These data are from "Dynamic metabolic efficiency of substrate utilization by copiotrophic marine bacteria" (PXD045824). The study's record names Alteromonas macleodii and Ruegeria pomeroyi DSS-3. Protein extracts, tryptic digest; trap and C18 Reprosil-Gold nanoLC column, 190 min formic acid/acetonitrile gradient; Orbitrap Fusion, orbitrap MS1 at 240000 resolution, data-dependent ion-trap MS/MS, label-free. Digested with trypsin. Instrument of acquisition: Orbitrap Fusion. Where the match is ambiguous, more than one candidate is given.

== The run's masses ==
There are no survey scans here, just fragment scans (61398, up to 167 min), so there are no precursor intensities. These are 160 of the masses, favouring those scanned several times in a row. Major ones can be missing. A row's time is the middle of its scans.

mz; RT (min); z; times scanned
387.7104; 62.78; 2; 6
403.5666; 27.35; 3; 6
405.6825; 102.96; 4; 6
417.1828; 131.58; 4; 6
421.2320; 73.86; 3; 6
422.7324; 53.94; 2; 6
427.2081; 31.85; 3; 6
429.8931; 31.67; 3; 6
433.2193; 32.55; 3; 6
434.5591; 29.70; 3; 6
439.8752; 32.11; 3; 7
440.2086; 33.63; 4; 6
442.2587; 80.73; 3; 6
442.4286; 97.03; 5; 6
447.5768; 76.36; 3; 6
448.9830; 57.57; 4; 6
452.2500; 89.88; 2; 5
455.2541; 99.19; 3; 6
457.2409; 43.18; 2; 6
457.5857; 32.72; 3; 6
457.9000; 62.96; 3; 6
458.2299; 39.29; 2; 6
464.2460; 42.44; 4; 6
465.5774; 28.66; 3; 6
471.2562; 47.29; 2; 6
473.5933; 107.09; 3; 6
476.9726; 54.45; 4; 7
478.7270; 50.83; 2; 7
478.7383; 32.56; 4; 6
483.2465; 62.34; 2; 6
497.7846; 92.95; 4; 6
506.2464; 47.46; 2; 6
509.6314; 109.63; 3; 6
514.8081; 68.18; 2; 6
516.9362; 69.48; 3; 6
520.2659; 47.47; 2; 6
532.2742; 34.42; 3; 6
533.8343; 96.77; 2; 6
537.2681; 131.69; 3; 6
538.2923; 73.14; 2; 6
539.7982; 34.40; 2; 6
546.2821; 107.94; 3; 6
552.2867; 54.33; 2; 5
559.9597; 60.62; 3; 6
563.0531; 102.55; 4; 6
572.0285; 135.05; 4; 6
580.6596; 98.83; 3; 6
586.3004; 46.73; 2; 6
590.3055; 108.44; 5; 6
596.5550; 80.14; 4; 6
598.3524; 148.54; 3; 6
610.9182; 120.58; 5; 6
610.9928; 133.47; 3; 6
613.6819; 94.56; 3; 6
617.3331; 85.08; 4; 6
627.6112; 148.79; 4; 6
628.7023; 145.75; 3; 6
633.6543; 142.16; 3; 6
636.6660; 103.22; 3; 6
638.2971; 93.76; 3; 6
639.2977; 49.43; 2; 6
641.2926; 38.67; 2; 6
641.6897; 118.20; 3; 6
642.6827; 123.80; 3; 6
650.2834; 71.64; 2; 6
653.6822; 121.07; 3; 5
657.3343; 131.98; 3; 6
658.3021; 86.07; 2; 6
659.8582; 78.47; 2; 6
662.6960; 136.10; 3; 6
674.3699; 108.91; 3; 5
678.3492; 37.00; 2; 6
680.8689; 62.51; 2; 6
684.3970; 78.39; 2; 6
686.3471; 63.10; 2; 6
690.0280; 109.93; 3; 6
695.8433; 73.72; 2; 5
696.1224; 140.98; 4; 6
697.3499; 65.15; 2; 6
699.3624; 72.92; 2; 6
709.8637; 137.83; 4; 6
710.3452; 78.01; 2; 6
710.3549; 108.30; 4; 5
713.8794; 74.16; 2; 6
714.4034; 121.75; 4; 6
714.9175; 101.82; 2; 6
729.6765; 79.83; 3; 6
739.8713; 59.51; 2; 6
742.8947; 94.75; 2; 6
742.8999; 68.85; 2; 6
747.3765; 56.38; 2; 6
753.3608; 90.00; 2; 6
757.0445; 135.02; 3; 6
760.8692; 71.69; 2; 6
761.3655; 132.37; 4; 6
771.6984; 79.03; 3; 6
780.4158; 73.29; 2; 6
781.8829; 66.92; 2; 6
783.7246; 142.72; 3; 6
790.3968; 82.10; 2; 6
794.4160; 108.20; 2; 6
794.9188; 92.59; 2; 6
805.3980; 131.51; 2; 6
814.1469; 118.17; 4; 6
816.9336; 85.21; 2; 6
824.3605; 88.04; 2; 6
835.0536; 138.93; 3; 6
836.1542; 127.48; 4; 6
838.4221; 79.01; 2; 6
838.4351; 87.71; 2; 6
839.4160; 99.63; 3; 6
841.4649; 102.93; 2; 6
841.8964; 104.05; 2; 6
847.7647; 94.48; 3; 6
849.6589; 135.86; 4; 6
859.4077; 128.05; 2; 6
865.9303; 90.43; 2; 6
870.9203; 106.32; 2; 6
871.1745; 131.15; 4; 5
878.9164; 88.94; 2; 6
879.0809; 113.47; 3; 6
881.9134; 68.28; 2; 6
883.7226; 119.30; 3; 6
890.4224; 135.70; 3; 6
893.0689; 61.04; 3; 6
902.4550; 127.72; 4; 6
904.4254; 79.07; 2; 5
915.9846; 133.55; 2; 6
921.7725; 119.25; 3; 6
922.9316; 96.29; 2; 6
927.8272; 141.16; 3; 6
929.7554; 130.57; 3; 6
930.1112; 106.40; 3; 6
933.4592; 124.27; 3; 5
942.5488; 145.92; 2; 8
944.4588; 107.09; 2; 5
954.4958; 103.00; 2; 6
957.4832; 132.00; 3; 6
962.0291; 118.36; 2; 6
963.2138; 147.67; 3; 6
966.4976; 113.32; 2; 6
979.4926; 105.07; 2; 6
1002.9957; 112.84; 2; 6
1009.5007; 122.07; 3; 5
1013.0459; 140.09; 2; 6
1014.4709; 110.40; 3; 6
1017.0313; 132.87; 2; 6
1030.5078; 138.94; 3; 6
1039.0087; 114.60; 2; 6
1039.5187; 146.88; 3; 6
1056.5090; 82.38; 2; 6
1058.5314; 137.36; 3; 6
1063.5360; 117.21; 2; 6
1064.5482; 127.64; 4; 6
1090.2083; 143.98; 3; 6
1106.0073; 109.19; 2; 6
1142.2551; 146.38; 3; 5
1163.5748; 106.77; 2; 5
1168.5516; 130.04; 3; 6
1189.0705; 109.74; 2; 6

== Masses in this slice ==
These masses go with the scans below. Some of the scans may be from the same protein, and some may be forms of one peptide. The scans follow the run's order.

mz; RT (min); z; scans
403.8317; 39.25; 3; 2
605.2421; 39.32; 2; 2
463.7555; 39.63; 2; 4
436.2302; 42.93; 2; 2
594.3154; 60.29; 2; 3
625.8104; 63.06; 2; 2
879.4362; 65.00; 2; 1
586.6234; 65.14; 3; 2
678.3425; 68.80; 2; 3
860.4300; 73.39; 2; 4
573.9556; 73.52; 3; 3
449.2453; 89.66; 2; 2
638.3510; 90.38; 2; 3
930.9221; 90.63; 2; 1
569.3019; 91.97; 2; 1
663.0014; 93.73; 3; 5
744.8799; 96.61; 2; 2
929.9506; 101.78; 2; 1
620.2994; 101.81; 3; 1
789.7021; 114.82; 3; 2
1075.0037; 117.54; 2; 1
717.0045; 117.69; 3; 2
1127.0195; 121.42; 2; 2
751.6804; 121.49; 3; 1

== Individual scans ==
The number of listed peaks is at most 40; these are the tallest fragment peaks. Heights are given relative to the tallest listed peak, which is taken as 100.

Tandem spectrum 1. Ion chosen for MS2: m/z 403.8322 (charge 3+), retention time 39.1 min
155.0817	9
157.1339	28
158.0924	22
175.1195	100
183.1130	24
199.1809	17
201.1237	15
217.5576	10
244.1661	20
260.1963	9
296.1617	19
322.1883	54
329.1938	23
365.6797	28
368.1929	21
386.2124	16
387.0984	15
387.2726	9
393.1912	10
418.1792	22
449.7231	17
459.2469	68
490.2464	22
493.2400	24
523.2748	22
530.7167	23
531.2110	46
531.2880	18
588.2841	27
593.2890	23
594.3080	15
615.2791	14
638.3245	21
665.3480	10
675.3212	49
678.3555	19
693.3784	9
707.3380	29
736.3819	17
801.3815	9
Peptide: MQDC(cam)SEHFR, 99%
Peak labels: y1 (175.1195) | y3 (459.2469) | y2 (322.1883) | y5 (675.3212) | y8-NH3++ (531.2110) | y4 (588.2841) | y8-H2O++ (530.7167) | y6++ (418.1792) | y1-NH3 (158.0924)

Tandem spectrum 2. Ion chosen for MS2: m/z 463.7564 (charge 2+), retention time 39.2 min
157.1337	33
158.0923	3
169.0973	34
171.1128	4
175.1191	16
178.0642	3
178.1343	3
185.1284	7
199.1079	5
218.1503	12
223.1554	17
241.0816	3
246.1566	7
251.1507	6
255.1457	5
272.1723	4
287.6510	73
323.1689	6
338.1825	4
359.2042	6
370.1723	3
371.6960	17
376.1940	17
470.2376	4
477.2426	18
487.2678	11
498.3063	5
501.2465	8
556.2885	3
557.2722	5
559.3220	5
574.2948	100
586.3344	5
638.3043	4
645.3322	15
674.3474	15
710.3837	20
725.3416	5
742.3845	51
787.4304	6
Peptide: AIPAPTGGSR, 99%
Peak labels: y6 (574.2948) | y6++ (287.6510) | y8 (742.3845) | PA internal (169.0973) | a2 (157.1337) | y5 (477.2426) | y8++ (371.6960) | y4 (376.1940) | y1 (175.1191) | y7 (645.3322) | b2 (185.1284) | y7++ (323.1689) | PT internal (199.1079) | y6-NH3 (557.2722) | PT-CO internal (171.1128) | y1-NH3 (158.0923) | y6-H2O (556.2885)

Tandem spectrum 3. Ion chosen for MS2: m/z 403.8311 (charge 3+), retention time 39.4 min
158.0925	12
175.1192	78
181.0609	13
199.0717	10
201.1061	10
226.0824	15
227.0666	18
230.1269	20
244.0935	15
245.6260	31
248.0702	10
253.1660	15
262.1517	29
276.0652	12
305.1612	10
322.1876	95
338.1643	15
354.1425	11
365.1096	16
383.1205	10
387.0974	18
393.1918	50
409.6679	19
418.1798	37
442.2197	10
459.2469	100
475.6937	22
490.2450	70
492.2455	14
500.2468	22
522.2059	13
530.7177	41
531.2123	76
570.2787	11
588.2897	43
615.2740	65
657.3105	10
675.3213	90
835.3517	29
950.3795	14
The same precursor as scan 1 and at about the same time. Recurring here: that scan's y1, y2, y3, y4, y5 and y6++.
Peptide: MQDC(cam)SEHFR, 99%
Peak labels: y3 (459.2469) | y2 (322.1876) | y5 (675.3213) | y1 (175.1192) | y8-NH3++ (531.2123) | y4 (588.2897) | y8-H2O++ (530.7177) | y6++ (418.1798) | y6 (835.3517) | y7++ (475.6937) | y3++ (230.1269) | y6-NH3++ (409.6679) | y5++ (338.1643) | QD internal (244.0935) | y7 (950.3795) | y1-NH3 (158.0925) | DC(cam) internal (276.0652) | y4-H2O (570.2787) | SEH internal (354.1425) | y2-NH3 (305.1612) | y3-NH3 (442.2197) | y5-H2O (657.3105) | C(cam)S internal (248.0702)
Another precursor seems to contribute: LRDDDTPMSR, charge 3, m/z 402.52; its peaks: y2 (262.1517) | y3 (393.1918) | y4 (490.2450) | b4 (500.2468) | b5 (615.2740)

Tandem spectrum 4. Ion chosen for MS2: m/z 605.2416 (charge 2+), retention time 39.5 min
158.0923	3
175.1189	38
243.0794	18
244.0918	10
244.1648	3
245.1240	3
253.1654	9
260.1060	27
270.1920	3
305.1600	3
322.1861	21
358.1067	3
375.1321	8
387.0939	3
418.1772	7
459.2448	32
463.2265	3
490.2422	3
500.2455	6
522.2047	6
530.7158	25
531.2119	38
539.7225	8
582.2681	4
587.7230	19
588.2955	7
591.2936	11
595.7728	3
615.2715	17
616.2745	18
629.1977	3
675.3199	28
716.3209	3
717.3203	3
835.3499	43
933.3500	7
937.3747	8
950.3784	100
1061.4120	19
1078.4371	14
Same neutral mass as scan 3, at another charge and at about the same time. Recurring here: scan 3's y1, y2, y3, y5, y6, y6++ and y7.
Peptide: MQDC(cam)SEHFR, 99%
Peak labels: y7 (950.3784) | y6 (835.3499) | y1 (175.1189) | y8-NH3++ (531.2119) | y3 (459.2448) | y5 (675.3199) | b2 (260.1060) | y8-H2O++ (530.7158) | y2 (322.1861) | y8-NH3 (1061.4120) | b2-NH3 (243.0794) | y8 (1078.4371) | QD internal (244.0918) | b3 (375.1321) | y8++ (539.7225) | y7-NH3 (933.3500) | y6++ (418.1772) | b3-NH3 (358.1067) | y1-NH3 (158.0923) | y2-NH3 (305.1600)

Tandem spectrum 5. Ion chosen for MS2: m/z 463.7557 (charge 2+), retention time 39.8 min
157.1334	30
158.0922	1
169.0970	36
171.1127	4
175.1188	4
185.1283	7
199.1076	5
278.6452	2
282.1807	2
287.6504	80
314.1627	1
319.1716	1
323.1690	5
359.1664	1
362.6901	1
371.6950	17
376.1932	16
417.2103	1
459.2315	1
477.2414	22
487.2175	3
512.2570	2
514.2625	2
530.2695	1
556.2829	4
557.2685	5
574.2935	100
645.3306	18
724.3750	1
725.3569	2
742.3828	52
Same precursor as scan 2. Recurring here: scan 2's y4, y5, y6, y6++, y7, y7++, y8 and y8++.
Peptide: AIPAPTGGSR, 99%
Peak labels: y6 (574.2935) | y6++ (287.6504) | y8 (742.3828) | PA internal (169.0970) | a2 (157.1334) | y5 (477.2414) | y7 (645.3306) | y8++ (371.6950) | y4 (376.1932) | b2 (185.1283) | y7++ (323.1690) | PT internal (199.1076) | y6-NH3 (557.2685) | PT-CO internal (171.1127) | y6-H2O (556.2829) | y1 (175.1188) | y6-H2O++ (278.6452) | y8-NH3 (725.3569) | b3 (282.1807) | y3 (319.1716) | y5-H2O (459.2315) | y7-H2O++ (314.1627) | y8-H2O (724.3750) | y1-NH3 (158.0922) | y8-H2O++ (362.6901) | y4-NH3 (359.1664)

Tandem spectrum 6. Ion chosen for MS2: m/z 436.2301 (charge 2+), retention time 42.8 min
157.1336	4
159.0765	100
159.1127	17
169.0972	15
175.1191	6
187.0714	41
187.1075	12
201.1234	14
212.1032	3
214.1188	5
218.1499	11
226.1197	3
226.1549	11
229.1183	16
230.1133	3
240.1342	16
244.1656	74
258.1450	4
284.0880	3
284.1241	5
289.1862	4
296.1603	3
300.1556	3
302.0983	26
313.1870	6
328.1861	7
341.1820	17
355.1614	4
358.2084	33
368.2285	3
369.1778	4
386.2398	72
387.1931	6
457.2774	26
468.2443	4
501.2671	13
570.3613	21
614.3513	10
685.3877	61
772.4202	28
Peptide: DADLVNPK, 99%
Peak labels: a2 (159.0765) | y2 (244.1656) | y6 (685.3877) | b2 (187.0714) | y3 (358.2084) | b3 (302.0983) | y4 (457.2774) | y5 (570.3613) | y3-NH3 (341.1820) | DL internal (229.1183) | DL-CO internal (201.1234) | y2-H2O (226.1549) | DLV internal (328.1861) | VN internal (214.1188) | NP internal (212.1032) | ADL internal (300.1556) | b3-H2O (284.0880)

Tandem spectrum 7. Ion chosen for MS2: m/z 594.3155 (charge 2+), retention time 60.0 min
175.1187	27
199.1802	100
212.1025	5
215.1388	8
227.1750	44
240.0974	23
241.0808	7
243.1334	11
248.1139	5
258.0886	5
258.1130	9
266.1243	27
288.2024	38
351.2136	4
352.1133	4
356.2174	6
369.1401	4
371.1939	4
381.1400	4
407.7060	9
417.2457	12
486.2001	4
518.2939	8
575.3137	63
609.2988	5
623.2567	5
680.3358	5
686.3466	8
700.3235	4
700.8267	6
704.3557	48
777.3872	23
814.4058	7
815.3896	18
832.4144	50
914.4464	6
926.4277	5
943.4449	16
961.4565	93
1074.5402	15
Peptide: LLEQEGTEIR, 99%
Peak labels: a2 (199.1802) | y8 (961.4565) | y5 (575.3137) | y7 (832.4144) | y6 (704.3557) | b2 (227.1750) | y2 (288.2024) | y1 (175.1187) | y7-NH3 (815.3896) | y8-H2O (943.4449) | y9 (1074.5402) | y3 (417.2457) | LE internal (243.1334) | y7-H2O++ (407.7060) | LE-CO internal (215.1388) | y6-H2O (686.3466) | y4 (518.2939) | y7-H2O (814.4058) | b3 (356.2174) | LEQ internal (371.1939)
Another precursor seems to contribute: AGHLPC(cam)VEHPAAYAER, charge 3, m/z 593.28; its peaks: b3 (266.1243) | y5 (609.2988) | y6 (680.3358) | y7 (777.3872) | y8 (914.4464)

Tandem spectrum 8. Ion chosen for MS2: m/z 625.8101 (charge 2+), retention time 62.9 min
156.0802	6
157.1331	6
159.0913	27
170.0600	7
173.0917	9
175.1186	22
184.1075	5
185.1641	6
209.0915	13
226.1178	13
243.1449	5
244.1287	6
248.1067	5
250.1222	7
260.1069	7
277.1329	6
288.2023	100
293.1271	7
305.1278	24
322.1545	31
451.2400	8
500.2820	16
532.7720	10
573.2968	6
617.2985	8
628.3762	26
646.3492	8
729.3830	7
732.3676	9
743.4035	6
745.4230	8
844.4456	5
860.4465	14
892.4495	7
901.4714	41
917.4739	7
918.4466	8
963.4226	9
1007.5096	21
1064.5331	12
Peptide: WYGTDKPDLR, 99%
Peak labels: y2 (288.2023) | y8 (901.4714) | a2 (322.1545) | imm W (159.0913) | y5 (628.3762) | y1 (175.1186) | y4 (500.2820) | y9 (1064.5331) | y9++ (532.7720) | b8 (963.4226) | precursor-NH3++ (617.2985) | y8++ (451.2400) | y6 (743.4035) | DK internal (244.1287) | y7 (844.4456)

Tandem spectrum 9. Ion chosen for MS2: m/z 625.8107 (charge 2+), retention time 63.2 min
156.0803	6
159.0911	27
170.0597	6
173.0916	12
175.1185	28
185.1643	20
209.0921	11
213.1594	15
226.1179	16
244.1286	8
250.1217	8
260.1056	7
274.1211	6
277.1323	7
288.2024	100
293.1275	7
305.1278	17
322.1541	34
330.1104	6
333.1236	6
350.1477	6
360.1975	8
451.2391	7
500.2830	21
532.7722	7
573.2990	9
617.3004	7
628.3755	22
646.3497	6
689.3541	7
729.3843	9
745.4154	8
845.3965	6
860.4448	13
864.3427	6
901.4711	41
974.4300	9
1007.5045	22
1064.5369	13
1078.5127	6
The same precursor as scan 8 and at about the same time. The peaks in common include that scan's y1, y2, y4, y5, y8, y8++, y9 and y9++.
Peptide: WYGTDKPDLR, 99%
Peak labels: y2 (288.2024) | y8 (901.4711) | a2 (322.1541) | y1 (175.1185) | imm W (159.0911) | y5 (628.3755) | y4 (500.2830) | y9 (1064.5369) | DK internal (244.1286) | y8++ (451.2391) | precursor-NH3++ (617.3004) | y9++ (532.7722) | b2 (350.1477)

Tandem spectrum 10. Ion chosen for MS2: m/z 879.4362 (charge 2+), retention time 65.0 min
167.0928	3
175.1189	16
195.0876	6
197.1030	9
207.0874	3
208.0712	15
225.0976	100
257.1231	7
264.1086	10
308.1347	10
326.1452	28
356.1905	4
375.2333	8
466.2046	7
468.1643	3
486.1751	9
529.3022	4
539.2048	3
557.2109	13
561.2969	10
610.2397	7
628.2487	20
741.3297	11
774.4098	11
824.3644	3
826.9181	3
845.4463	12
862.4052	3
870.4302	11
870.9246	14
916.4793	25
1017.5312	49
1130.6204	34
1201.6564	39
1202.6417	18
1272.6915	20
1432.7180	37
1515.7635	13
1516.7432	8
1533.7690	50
Peptide: SHTC(cam)AALTAANVGETVR, 99%
Peak labels: b2 (225.0976) | y15 (1533.7690) | y10 (1017.5312) | y12 (1201.6564) | y14 (1432.7180) | y11 (1130.6204) | b3 (326.1452) | y9 (916.4793) | b6 (628.2487) | y13 (1272.6915) | y1 (175.1189) | precursor-NH3++ (870.9246) | y15-H2O (1515.7635) | b5 (557.2109) | y8 (845.4463) | precursor-H2O++ (870.4302) | b7 (741.3297) | y7 (774.4098) | y5 (561.2969) | b3-H2O (308.1347) | a2 (197.1030) | b4 (486.1751) | y15-NH3 (1516.7432) | y3 (375.2333) | b6-H2O (610.2397) | AAN internal (257.1231) | AANV internal (356.1905) | b2-H2O (207.0874) | b8-H2O (824.3644) | b4-H2O (468.1643) | b5-H2O (539.2048) | y16-H2O++ (826.9181)

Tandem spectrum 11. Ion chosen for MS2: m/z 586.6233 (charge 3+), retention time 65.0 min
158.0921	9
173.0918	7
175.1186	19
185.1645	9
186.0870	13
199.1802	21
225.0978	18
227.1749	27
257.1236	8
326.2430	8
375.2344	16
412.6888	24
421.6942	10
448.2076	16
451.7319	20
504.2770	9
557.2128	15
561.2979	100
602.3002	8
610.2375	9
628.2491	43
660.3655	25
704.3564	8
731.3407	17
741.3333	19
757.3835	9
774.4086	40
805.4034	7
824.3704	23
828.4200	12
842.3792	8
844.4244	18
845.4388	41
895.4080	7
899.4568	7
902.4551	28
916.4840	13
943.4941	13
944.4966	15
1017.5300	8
Same neutral mass as scan 10, at another charge and at about the same time. The peaks in common include scan 10's b7, y1, y3, y5, y7, y8, y9 and y10.
Peptide: SHTC(cam)AALTAANVGETVR, 99%
Peak labels: y5 (561.2979) | b6 (628.2491) | y8 (845.4388) | y7 (774.4086) | y6 (660.3655) | b8-H2O++ (412.6888) | b8-H2O (824.3704) | y1 (175.1186) | b7 (741.3333) | b2 (225.0978) | b9-H2O++ (448.2076) | y3 (375.2344) | b5 (557.2128) | y9 (916.4840) | AN internal (186.0870) | y8-NH3 (828.4200) | b8++ (421.6942) | y1-NH3 (158.0921) | y4 (504.2770) | y7-NH3 (757.3835) | b6-H2O (610.2375) | b8 (842.3792) | y10 (1017.5300) | AAN internal (257.1236) | b9-H2O (895.4080) | y9-NH3 (899.4568) | TA internal (173.0918)

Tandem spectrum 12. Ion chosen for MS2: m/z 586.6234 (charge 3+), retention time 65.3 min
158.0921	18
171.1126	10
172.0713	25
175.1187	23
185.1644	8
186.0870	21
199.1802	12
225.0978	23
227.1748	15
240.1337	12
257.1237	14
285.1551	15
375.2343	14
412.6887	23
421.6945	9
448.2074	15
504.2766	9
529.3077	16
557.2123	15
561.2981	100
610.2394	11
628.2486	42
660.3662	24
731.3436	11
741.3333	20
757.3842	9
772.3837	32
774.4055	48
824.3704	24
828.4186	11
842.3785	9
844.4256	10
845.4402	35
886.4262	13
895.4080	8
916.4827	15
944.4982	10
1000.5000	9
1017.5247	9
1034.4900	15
The same precursor as scan 11 and at about the same time. Shared peaks include that scan's y3, y4, y5, y6, y7, y8, y9 and y10.
Peptide: SHTC(cam)AALTAANVGETVR, 99%
Peak labels: y5 (561.2981) | y7 (774.4055) | b6 (628.2486) | y8 (845.4402) | y6 (660.3662) | b8-H2O (824.3704) | y1 (175.1187) | b2 (225.0978) | b8-H2O++ (412.6887) | AN internal (186.0870) | b7 (741.3333) | y1-NH3 (158.0921) | b9-H2O++ (448.2074) | b5 (557.2123) | ANV internal (285.1551) | y9 (916.4827) | y3 (375.2343) | AAN internal (257.1237) | y8-NH3 (828.4186) | b6-H2O (610.2394) | y10 (1017.5247) | y4 (504.2766) | y7-NH3 (757.3842) | b8 (842.3785) | y10-NH3 (1000.5000) | b8++ (421.6945) | b9-H2O (895.4080)

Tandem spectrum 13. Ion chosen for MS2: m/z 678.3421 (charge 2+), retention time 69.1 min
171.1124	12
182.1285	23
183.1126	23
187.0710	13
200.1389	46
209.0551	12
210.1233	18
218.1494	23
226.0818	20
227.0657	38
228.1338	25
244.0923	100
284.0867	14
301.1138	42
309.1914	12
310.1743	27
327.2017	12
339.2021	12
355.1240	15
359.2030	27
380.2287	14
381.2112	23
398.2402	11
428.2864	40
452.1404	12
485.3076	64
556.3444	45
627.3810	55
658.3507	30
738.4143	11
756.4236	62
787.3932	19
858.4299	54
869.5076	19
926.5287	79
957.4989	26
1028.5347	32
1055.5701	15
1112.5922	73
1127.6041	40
Peptide: DQGEGLEAAGPLAK, 99%
Peak labels: b2 (244.0923) | y10 (926.5287) | y12 (1112.5922) | y5 (485.3076) | y8 (756.4236) | y7 (627.3810) | y2-H2O (200.1389) | y6 (556.3444) | b3 (301.1138) | y4 (428.2864) | b2-NH3 (227.0657) | y2 (218.1494) | b2-H2O (226.0818) | y9 (869.5076) | y11 (1055.5701) | b3-NH3 (284.0867) | GE internal (187.0710) | GL internal (171.1124) | AGPL internal (339.2021) | y8-H2O (738.4143)

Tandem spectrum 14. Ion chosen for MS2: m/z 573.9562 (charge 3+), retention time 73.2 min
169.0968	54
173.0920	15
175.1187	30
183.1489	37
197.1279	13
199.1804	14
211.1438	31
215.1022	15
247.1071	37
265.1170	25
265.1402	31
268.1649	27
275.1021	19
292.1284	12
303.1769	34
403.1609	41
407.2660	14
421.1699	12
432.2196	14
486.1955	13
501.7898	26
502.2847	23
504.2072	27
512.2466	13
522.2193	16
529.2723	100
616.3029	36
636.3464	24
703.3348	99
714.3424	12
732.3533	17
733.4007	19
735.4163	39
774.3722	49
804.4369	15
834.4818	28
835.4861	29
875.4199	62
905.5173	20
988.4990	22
Peptide: EYQTPIITASSPEGAR, 99%
Peak labels: y5 (529.2723) | y7 (703.3348) | y9 (875.4199) | y8 (774.3722) | b3-H2O (403.1609) | PI-CO internal (183.1489) | y6 (616.3029) | y3 (303.1769) | PI internal (211.1438) | y5++ (265.1402) | y1 (175.1187) | b4-H2O (504.2072) | a2 (265.1170) | y10 (988.4990) | b2-H2O (275.1021) | b6 (732.3533) | b4 (522.2193) | TA internal (173.0920) | y4 (432.2196) | y5-NH3 (512.2466) | b3 (421.1699) | b6-H2O (714.3424) | YQ internal (292.1284)
Another precursor seems to contribute: AAPAVVNIYAR, charge 2, m/z 572.83; its peaks: y5 (636.3464) | y6 (735.4163) | y7 (834.4818) | y8 (905.5173)

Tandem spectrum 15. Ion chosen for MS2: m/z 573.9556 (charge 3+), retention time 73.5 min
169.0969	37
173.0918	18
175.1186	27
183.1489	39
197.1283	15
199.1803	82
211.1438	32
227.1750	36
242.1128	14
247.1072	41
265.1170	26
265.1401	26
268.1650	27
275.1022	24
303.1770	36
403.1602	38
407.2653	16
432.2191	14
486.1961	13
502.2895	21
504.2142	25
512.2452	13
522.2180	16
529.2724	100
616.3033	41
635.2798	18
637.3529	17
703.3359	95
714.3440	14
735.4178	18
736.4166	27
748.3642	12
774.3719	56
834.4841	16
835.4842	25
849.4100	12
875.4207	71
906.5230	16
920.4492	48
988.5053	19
The same precursor as scan 14 and at about the same time. The peaks in common include scan 14's y4, y5, y5++, y6, y7, y8, y9 and y10.
Peptide: EYQTPIITASSPEGAR, 99%
Peak labels: y5 (529.2724) | y7 (703.3359) | y9 (875.4207) | y8 (774.3719) | y6 (616.3033) | PI-CO internal (183.1489) | b3-H2O (403.1602) | y3 (303.1770) | PI internal (211.1438) | y1 (175.1186) | y5++ (265.1401) | a2 (265.1170) | b2-H2O (275.1022) | y10 (988.5053) | TA internal (173.0918) | b4 (522.2180) | y4 (432.2191) | b6-H2O (714.3440) | y5-NH3 (512.2452)
Another precursor seems to contribute: IIATLMGNADK, charge 2, m/z 573.81; its peaks: b2 (227.1750) | y6 (635.2798) | y7 (748.3642) | y8 (849.4100) | y9 (920.4492)

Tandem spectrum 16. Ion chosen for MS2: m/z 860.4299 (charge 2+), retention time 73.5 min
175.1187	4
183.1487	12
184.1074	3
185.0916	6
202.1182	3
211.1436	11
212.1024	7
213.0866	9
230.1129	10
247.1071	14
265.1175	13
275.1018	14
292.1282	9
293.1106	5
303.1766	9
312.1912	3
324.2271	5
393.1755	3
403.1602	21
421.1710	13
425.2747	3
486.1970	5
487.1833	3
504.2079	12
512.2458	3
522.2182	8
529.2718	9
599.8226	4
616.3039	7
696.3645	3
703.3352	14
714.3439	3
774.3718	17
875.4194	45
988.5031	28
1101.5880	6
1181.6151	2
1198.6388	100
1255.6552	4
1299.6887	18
Same neutral mass as scan 15, in a different charge state and at about the same time. The peaks in common include that scan's y1, y3, y5, y6, y7, y8, y9 and y10.
Peptide: EYQTPIITASSPEGAR, 99%
Peak labels: y12 (1198.6388) | y9 (875.4194) | y10 (988.5031) | b3-H2O (403.1602) | y13 (1299.6887) | y8 (774.3718) | y7 (703.3352) | b2-H2O (275.1018) | a2 (265.1175) | b3 (421.1710) | b4-H2O (504.2079) | PI-CO internal (183.1487) | PI internal (211.1436) | QT internal (230.1129) | y3 (303.1766) | y5 (529.2718) | YQ internal (292.1282) | b4 (522.2182) | QT-H2O internal (212.1024) | y6 (616.3039) | SP internal (185.0916) | y11 (1101.5880) | b2 (293.1106) | PII internal (324.2271) | y12++ (599.8226) | y1 (175.1187) | TPII internal (425.2747) | y5-NH3 (512.2458) | QT-CO internal (202.1182) | TPI internal (312.1912) | a3 (393.1755) | b6-H2O (714.3439) | y12-NH3 (1181.6151)

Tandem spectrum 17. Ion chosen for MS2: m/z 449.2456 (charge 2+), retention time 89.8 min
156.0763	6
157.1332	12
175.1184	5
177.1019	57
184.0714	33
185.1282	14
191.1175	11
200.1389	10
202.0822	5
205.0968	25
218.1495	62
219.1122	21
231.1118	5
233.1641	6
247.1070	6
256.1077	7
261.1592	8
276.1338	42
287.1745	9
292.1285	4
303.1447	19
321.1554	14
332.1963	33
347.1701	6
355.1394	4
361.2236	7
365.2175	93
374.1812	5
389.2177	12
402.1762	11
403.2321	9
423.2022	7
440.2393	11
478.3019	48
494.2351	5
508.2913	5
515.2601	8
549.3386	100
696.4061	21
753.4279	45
Peptide: GSGFAIFAK, 99%
Peak labels: y5 (549.3386) | y3 (365.2175) | y2 (218.1495) | GF-CO internal (177.1019) | y4 (478.3019) | y7 (753.4279) | GFA internal (276.1338) | FAI internal (332.1963) | b3-H2O (184.0714) | GF internal (205.0968) | y6 (696.4061) | FA internal (219.1122) | AI internal (185.1282) | GFAI internal (389.2177) | AI-CO internal (157.1332) | b5-H2O (402.1762) | FA-CO internal (191.1175) | precursor-H2O++ (440.2393) | y2-H2O (200.1389) | AIFA internal (403.2321) | IF internal (261.1592) | b6-H2O (515.2601) | IF-CO internal (233.1641) | b3 (202.0822) | SGF internal (292.1285)

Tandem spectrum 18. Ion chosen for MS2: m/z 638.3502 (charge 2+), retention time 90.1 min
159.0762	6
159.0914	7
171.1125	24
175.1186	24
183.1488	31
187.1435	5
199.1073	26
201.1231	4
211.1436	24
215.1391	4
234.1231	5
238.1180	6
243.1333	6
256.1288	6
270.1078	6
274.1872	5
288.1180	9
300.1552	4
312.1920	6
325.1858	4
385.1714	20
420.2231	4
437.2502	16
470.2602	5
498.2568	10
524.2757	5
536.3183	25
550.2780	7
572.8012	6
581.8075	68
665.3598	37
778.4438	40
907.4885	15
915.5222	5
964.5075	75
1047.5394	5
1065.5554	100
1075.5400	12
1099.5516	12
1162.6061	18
Peptide: LPTGEIEVYVR, 99%
Peak labels: y9 (1065.5554) | y8 (964.5075) | y10++ (581.8075) | y6 (778.4438) | y5 (665.3598) | a2 (183.1488) | PT internal (199.1073) | y4 (536.3183) | PT-CO internal (171.1125) | y1 (175.1186) | b2 (211.1436) | PTGE internal (385.1714) | y10 (1162.6061) | y3 (437.2502) | y7 (907.4885) | b5 (498.2568) | TGE internal (288.1180) | y10-H2O++ (572.8012) | TG internal (159.0762) | PTG-H2O internal (238.1180) | PTG internal (256.1288) | b3 (312.1920) | EI internal (243.1333) | TGE-H2O internal (270.1078) | a5 (470.2602) | y9-H2O++ (524.2757) | y9-H2O (1047.5394) | y2 (274.1872) | EI-CO internal (215.1391) | GEI internal (300.1552) | y3-NH3 (420.2231)

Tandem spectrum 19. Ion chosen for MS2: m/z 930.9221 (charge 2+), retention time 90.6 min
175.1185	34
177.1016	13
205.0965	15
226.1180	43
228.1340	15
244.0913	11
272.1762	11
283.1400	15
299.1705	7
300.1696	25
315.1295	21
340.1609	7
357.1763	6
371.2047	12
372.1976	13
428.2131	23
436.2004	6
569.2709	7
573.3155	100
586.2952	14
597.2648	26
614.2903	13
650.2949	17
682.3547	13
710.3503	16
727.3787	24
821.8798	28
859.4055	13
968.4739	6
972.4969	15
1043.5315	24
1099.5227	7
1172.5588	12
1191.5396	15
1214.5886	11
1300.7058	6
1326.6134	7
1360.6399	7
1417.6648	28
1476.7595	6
Peptide: SMPQGGMEALNGDPMAVR, 99%
Peak labels: y5 (573.3155) | y1 (175.1185) | y14 (1417.6648) | y16++ (821.8798) | y10 (1043.5315) | EALN internal (428.2131) | y9 (972.4969) | PQG internal (283.1400) | y8 (859.4055) | y11 (1172.5588) | ALN internal (299.1705) | PQGG internal (340.1609) | y13 (1360.6399)

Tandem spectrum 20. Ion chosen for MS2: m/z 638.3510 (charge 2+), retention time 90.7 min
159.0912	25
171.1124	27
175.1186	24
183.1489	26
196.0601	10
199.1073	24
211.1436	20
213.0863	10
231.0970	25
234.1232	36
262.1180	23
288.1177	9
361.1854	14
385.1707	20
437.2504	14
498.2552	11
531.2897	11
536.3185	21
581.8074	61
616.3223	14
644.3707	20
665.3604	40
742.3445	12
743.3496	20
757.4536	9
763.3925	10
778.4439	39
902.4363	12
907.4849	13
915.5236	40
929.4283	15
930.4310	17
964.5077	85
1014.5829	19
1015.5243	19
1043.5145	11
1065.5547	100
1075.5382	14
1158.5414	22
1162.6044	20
Same precursor as scan 18. The peaks in common include scan 18's y4, y5, y6, y7, y8, y9, y10 and y10++.
Peptide: LPTGEIEVYVR, 99%
Peak labels: y9 (1065.5547) | y8 (964.5077) | y10++ (581.8074) | y5 (665.3604) | y6 (778.4439) | PT-CO internal (171.1124) | a2 (183.1489) | PT internal (199.1073) | y1 (175.1186) | y4 (536.3185) | PTGE internal (385.1707) | y10 (1162.6044) | b2 (211.1436) | y3 (437.2504) | y7 (907.4849) | b5 (498.2552) | TGE internal (288.1177)

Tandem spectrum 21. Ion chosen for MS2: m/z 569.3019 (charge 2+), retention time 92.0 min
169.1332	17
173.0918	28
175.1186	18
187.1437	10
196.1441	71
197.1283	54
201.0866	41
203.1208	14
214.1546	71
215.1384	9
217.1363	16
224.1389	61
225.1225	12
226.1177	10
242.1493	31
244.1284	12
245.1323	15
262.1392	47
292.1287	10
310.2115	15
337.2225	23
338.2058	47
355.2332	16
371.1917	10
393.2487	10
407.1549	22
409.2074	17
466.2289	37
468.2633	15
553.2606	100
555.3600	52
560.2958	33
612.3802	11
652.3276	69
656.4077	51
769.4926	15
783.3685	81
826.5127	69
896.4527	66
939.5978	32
Peptide: QLIMVSGFDK, 99%
Peak labels: y5 (553.2606) | y7 (783.3685) | a2 (214.1546) | y6 (652.3276) | y8 (896.4527) | b2-H2O (224.1389) | b3-NH3 (338.2058) | y2 (262.1392) | y4 (466.2289) | precursor-H2O++ (560.2958) | b2 (242.1493) | b3-H2O (337.2225) | SGFD internal (407.1549) | y3 (409.2074) | b3 (355.2332) | IM-CO internal (217.1363) | b4-H2O (468.2633) | IM internal (245.1323) | b2-NH3 (225.1225) | y2-H2O (244.1284) | SGF internal (292.1287)

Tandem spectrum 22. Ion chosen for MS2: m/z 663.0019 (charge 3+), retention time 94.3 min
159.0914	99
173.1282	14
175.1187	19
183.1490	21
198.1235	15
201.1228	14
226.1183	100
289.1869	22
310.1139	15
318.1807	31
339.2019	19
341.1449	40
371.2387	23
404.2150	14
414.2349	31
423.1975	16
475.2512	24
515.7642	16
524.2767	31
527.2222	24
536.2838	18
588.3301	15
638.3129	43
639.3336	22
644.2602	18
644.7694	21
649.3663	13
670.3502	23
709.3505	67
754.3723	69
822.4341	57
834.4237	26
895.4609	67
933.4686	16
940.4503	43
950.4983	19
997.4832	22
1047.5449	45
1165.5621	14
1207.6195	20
Peptide: KVDAPQDWPQIAYADAAK, 99%
Peak labels: PQ internal (226.1183) | imm W (159.0914) | b7 (754.3723) | y7 (709.3505) | y8 (822.4341) | y10 (1047.5449) | b8 (940.4503) | y6 (638.3129) | PQD internal (341.1449) | b4 (414.2349) | y10++ (524.2767) | y5 (475.2512) | PQDW internal (527.2222) | y3 (289.1869) | y9 (950.4983) | PQI internal (339.2019) | y10-NH3++ (515.7642) | y9-NH3 (933.4686) | PQ-CO internal (198.1235) | y2-NH3 (201.1228) | y4 (404.2150) | b10 (1165.5621)
Another precursor seems to contribute: HGDIILKPLYGNGGAGVFR, charge 3, m/z 662.03; its peaks: y1 (175.1187) | b3 (310.1139) | b4 (423.1975) | b5 (536.2838) | b6 (649.3663) | y9 (834.4237) | y10 (997.4832) | y12 (1207.6195)

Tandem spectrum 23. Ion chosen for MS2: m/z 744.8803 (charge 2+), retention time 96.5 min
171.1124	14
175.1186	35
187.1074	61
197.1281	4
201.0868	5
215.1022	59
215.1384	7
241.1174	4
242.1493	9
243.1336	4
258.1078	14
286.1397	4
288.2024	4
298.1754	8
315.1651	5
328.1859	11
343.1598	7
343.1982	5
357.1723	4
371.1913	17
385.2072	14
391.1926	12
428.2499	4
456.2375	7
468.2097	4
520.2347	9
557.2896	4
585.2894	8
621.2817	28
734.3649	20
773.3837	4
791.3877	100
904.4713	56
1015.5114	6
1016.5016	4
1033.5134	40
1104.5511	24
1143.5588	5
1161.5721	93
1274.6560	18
Peptide: DVIGAELGLTETDR, 99%
Peak labels: y7 (791.3877) | y11 (1161.5721) | a2 (187.1074) | b2 (215.1022) | y8 (904.4713) | y9 (1033.5134) | y1 (175.1186) | y5 (621.2817) | y10 (1104.5511) | y6 (734.3649) | y12 (1274.6560) | IGAE internal (371.1913) | GAE internal (258.1078) | IG internal (171.1124) | b4 (385.2072) | y3 (391.1926) | b3 (328.1859) | IGA internal (242.1493) | y4 (520.2347) | b6 (585.2894) | LT internal (215.1384) | y9-H2O (1015.5114) | AE internal (201.0868) | y11-H2O (1143.5588) | LT-H2O internal (197.1281) | a6 (557.2896) | y7-H2O (773.3837) | EL internal (243.1336)

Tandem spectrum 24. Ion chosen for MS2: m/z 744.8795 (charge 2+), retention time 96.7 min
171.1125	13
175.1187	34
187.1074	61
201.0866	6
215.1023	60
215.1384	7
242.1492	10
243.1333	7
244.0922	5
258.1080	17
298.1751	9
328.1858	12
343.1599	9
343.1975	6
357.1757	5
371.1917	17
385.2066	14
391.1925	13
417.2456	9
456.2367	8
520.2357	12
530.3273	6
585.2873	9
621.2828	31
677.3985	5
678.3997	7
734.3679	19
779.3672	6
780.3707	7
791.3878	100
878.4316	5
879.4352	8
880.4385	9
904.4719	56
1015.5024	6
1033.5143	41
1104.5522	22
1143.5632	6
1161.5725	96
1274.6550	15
Same precursor as scan 23 and at about the same time. The peaks in common include scan 23's y5, y6, y7, y8, y9, y10, y11 and y12.
Peptide: DVIGAELGLTETDR, 99%
Peak labels: y7 (791.3878) | y11 (1161.5725) | a2 (187.1074) | b2 (215.1023) | y8 (904.4719) | y9 (1033.5143) | y1 (175.1187) | y5 (621.2828) | y10 (1104.5522) | y6 (734.3679) | IGAE internal (371.1917) | GAE internal (258.1080) | y12 (1274.6550) | b4 (385.2066) | y3 (391.1925) | IG internal (171.1125) | b3 (328.1858) | y4 (520.2357) | IGA internal (242.1492) | b6 (585.2873) | LT internal (215.1384) | EL internal (243.1333) | AE internal (201.0866) | y9-H2O (1015.5024) | y11-H2O (1143.5632)

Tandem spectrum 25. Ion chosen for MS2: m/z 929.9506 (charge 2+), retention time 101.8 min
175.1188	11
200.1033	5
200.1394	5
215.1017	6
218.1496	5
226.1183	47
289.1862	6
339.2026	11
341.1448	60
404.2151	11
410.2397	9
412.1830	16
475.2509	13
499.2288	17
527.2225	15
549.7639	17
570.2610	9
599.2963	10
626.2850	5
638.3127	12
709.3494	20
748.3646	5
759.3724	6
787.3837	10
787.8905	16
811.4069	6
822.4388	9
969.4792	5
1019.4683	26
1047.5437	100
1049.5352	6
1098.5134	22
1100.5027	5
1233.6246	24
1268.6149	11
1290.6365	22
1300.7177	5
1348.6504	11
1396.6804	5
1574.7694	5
Against scan 22, this peptide measures about 128.10 Da lighter. The peaks in common include that scan's y3, y4, y5, y6, y7, y8 and y10.
Peptide: VDAPQDWPQIAYADAAK, 99%
Peak labels: y10 (1047.5437) | PQD internal (341.1448) | PQ internal (226.1183) | y11 (1233.6246) | y7 (709.3494) | y14++ isotope (787.8905) | DAPQ internal (412.1830) | PQDW internal (527.2225) | y5 (475.2509) | y6 (638.3127) | y12 (1348.6504) | PQI internal (339.2026) | y4 (404.2151) | y14++ (787.3837) | y8 (822.4388) | PQIA internal (410.2397) | b2 (215.1017) | y3 (289.1862) | y2 (218.1496) | y2-H2O (200.1394)

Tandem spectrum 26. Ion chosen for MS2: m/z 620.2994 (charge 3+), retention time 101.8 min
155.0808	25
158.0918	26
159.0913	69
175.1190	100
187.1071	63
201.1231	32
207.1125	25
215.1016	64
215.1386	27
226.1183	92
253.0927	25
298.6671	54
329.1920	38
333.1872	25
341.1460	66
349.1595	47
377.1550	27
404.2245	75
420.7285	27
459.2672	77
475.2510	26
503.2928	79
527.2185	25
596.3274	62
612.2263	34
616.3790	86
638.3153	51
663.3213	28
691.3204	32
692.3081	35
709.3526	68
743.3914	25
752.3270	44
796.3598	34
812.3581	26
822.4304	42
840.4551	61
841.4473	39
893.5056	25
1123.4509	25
The same neutral mass as scan 25, in a different charge state and at about the same time. The peaks in common include that scan's b2, y5, y6, y7 and y8.
Peptide: VDAPQDWPQIAYADAAK, 90%
Peak labels: imm W (159.0913) | y7 (709.3526) | PQD internal (341.1460) | b2 (215.1016) | a2 (187.1071) | y6 (638.3153) | y8 (822.4304) | y2-NH3 (201.1231) | b7 (812.3581) | y5 (475.2510)
Another precursor seems to contribute: DTEHEIEADTVLVATGR, charge 3, m/z 619.30; its peaks: y1 (175.1190) | y3 (333.1872) | y4 (404.2245) | y5 (503.2928) | b5 (612.2263) | y6 (616.3790)

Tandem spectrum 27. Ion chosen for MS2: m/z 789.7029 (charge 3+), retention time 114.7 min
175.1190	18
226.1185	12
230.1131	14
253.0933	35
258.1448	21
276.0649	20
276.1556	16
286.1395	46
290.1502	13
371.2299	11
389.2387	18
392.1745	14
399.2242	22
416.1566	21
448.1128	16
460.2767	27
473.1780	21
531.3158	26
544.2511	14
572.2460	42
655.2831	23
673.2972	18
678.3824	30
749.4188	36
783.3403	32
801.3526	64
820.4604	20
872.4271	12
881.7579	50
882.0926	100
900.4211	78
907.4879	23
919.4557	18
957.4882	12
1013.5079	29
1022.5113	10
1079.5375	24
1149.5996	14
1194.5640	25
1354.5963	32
Peptide: DHYGVTQVLC(cam)DGDSAAFAALEK, 99%
Peak labels: b8 (900.4211) | b7 (801.3526) | b5 (572.2460) | y7 (749.4188) | b2 (253.0933) | b7-H2O (783.3403) | y13 (1354.5963) | y6 (678.3824) | b9 (1013.5079) | y4 (460.2767) | y5 (531.3158) | y12 (1194.5640) | y11 (1079.5375) | b6-H2O (655.2831) | y9 (907.4879) | b4 (473.1780) | y2-H2O (258.1448) | b3 (416.1566) | C(cam)D internal (276.0649) | y8 (820.4604) | y3 (389.2387) | b6 (673.2972) | C(cam)DGD internal (448.1128) | y2 (276.1556) | TQ internal (230.1131) | a5 (544.2511) | b7-H2O++ (392.1745) | AAF internal (290.1502) | a8 (872.4271) | y3-H2O (371.2299) | y10 (1022.5113)

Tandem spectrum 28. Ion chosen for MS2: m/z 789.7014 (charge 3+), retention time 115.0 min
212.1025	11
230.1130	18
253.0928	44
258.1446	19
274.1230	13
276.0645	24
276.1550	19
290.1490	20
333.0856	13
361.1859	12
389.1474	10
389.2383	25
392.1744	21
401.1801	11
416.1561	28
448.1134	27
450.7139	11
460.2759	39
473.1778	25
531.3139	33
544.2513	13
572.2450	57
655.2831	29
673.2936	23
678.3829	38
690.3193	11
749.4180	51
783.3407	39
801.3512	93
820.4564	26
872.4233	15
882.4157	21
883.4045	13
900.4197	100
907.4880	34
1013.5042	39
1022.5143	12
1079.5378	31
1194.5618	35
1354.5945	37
The same precursor as scan 27 and at about the same time. The peaks in common include that scan's y6, y7, y8, y9, y10, y11, y12 and y13.
Peptide: DHYGVTQVLC(cam)DGDSAAFAALEK, 99%
Peak labels: b8 (900.4197) | b7 (801.3512) | b5 (572.2450) | y7 (749.4180) | b2 (253.0928) | b9 (1013.5042) | b7-H2O (783.3407) | y4 (460.2759) | y6 (678.3829) | y13 (1354.5945) | y12 (1194.5618) | y9 (907.4880) | y5 (531.3139) | y11 (1079.5378) | b6-H2O (655.2831) | b3 (416.1561) | C(cam)DGD internal (448.1134) | y8 (820.4564) | b4 (473.1778) | y3 (389.2383) | C(cam)D internal (276.0645) | b6 (673.2936) | b8-H2O (882.4157) | b7-H2O++ (392.1744) | AAF internal (290.1490) | y2-H2O (258.1446) | y2 (276.1550) | TQ internal (230.1130) | a8 (872.4233) | a5 (544.2513) | LC(cam) internal (274.1230) | C(cam)DG internal (333.0856) | y10 (1022.5143) | AAFA internal (361.1859) | b8++ (450.7139) | b7++ (401.1801) | TQ-H2O internal (212.1025) | LC(cam)D internal (389.1474)

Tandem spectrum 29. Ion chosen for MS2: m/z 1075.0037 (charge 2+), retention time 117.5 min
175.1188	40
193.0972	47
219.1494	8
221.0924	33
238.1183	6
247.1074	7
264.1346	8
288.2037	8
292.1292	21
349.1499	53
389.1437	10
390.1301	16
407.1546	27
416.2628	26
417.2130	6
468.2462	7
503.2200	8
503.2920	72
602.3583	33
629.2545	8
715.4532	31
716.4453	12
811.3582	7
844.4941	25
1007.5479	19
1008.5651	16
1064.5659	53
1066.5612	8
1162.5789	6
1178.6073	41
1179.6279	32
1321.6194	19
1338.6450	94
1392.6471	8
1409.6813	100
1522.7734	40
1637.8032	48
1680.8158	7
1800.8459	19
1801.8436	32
Peptide: GYQYDLAC(cam)NGYELVSGAIR, 99%
Peak labels: y13 (1409.6813) | y12 (1338.6450) | y5 (503.2920) | b3 (349.1499) | y10 (1064.5659) | y15 (1637.8032) | a2 (193.0972) | y11 (1178.6073) | y14 (1522.7734) | y1 (175.1188) | b2 (221.0924) | y6 (602.3583) | y16 isotope (1801.8436) | y7 (715.4532) | QYD internal (407.1546) | y4 (416.2628) | y8 (844.4941) | YQ internal (292.1292) | y16 (1800.8459) | y12-NH3 (1321.6194) | y9 (1007.5479) | y13-NH3 (1392.6471) | y2 (288.2037) | YQ-CO internal (264.1346) | b7 (811.3582)

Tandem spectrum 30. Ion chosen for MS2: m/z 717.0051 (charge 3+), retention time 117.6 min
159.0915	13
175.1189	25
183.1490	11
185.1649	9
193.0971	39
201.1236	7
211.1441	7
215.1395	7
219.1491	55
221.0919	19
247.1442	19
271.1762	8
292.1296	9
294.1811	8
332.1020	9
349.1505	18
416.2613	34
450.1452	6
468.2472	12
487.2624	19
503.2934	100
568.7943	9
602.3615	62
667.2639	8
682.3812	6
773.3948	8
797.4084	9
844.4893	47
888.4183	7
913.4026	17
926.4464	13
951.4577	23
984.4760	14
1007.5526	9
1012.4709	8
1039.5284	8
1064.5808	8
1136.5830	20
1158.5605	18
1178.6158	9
The same neutral mass as scan 29, at another charge and at about the same time. The peaks in common include that scan's y1, y4, y5, y6, y8, y9, y10 and y11.
Peptide: GYQYDLAC(cam)NGYELVSGAIR, 99%
Peak labels: y5 (503.2934) | y6 (602.3615) | y8 (844.4893) | a2 (193.0971) | y4 (416.2613) | y1 (175.1189) | b2 (221.0919) | b3 (349.1505) | YQ internal (292.1296) | y9 (1007.5526) | C(cam)NG internal (332.1020) | y11 (1178.6158) | y10 (1064.5808) | y2-NH3 (271.1762)

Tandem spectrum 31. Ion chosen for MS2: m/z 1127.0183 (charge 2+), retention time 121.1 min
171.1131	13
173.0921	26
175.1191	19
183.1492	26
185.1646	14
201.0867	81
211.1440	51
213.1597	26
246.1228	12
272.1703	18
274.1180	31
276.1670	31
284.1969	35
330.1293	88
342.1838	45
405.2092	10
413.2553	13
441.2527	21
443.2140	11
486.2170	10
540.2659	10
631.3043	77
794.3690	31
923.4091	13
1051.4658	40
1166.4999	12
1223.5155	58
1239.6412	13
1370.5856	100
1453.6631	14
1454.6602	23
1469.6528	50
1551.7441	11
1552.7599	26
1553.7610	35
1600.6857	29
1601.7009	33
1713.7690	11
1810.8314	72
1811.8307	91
Peptide: AEELPLMVFGDQEYPEETR, 99%
Peak labels: y11 (1370.5856) | y15 isotope (1811.8307) | b3 (330.1293) | b2 (201.0867) | y5 (631.3043) | y15 (1810.8314) | y10 (1223.5155) | LP internal (211.1440) | y12 (1469.6528) | PLM internal (342.1838) | y8 (1051.4658) | y13 isotope (1601.7009) | y6 (794.3690) | y2 (276.1670) | y13 (1600.6857) | a2 (173.0921) | LP-CO internal (183.1492) | PLMV internal (441.2527) | y1 (175.1191) | y7 (923.4091) | y9 (1166.4999) | b4 (443.2140) | y14 (1713.7690) | y3 (405.2092) | b5 (540.2659)

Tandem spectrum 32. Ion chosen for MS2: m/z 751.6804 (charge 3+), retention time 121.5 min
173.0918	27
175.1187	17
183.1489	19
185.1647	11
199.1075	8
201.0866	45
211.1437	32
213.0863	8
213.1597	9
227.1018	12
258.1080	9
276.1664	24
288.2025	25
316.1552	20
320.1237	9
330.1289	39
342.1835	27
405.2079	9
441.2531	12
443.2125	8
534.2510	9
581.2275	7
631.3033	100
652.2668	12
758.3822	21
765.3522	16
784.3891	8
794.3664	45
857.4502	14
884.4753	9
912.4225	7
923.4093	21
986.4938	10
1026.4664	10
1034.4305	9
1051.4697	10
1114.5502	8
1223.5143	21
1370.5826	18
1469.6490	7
The same neutral mass as scan 31, at another charge and at about the same time. The peaks in common include that scan's y3, y5, y6, y7, y8, y10, y11 and y12.
Peptide: AEELPLMVFGDQEYPEETR, 99%
Peak labels: y5 (631.3033) | b2 (201.0866) | y6 (794.3664) | b3 (330.1289) | LP internal (211.1437) | a2 (173.0918) | PLM internal (342.1835) | y2 (276.1664) | y10 (1223.5143) | y7 (923.4093) | y5++ (316.1552) | LP-CO internal (183.1489) | y11 (1370.5826) | y1 (175.1187) | PLMV internal (441.2531) | PE internal (227.1018) | y8 (1051.4697) | y4 (534.2510) | QE internal (258.1080) | y3 (405.2079) | FGD internal (320.1237) | b4 (443.2125) | PE-CO internal (199.1075) | b7 (784.3891) | y12 (1469.6490)

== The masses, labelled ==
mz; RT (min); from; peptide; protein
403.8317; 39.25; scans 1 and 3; MQDC(cam)SEHFR; aspS
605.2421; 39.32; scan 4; MQDC(cam)SEHFR; aspS
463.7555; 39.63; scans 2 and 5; AIPAPTGGSR; aspS
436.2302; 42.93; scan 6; DADLVNPK; aspS
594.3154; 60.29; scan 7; LLEQEGTEIR; aspS
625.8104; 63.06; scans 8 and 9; WYGTDKPDLR; aspS
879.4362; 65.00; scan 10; SHTC(cam)AALTAANVGETVR; aspS
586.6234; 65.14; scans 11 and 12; SHTC(cam)AALTAANVGETVR; aspS
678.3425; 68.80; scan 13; DQGEGLEAAGPLAK; aspS
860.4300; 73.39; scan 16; EYQTPIITASSPEGAR; aspS
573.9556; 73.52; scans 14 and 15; EYQTPIITASSPEGAR; aspS
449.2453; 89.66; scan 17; GSGFAIFAK; aspS
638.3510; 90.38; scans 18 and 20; LPTGEIEVYVR; aspS
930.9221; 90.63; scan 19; SMPQGGMEALNGDPMAVR; aspS
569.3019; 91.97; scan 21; QLIMVSGFDK; aspS
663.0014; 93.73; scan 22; KVDAPQDWPQIAYADAAK; aspS
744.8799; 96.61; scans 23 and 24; DVIGAELGLTETDR; aspS
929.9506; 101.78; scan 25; VDAPQDWPQIAYADAAK; aspS
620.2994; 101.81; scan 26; VDAPQDWPQIAYADAAK; aspS
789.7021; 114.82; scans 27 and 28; DHYGVTQVLC(cam)DGDSAAFAALEK; aspS
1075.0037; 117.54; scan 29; GYQYDLAC(cam)NGYELVSGAIR; aspS
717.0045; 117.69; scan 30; GYQYDLAC(cam)NGYELVSGAIR; aspS
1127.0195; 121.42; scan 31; AEELPLMVFGDQEYPEETR; aspS
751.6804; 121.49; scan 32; AEELPLMVFGDQEYPEETR; aspS

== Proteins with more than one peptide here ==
- Scans 1, 2, 3, 4, 5, 6, 7, 8, 9, 10, 11, 12, 13, 14, 15, 16, 17, 18, 19, 20, 21, 22, 23, 24, 25, 26, 27, 28, 29, 30, 31 and 32: 18 peptides of Aspartate--tRNA(Asp/Asn) ligase (aspS, Q5LUX6). These scans cover residues 6-22, 43-64, 81-99, 107-125, 163-178, 203-212, 269-296, 301-338, 363-376, 417-430 and 459-495 of its 593 residues.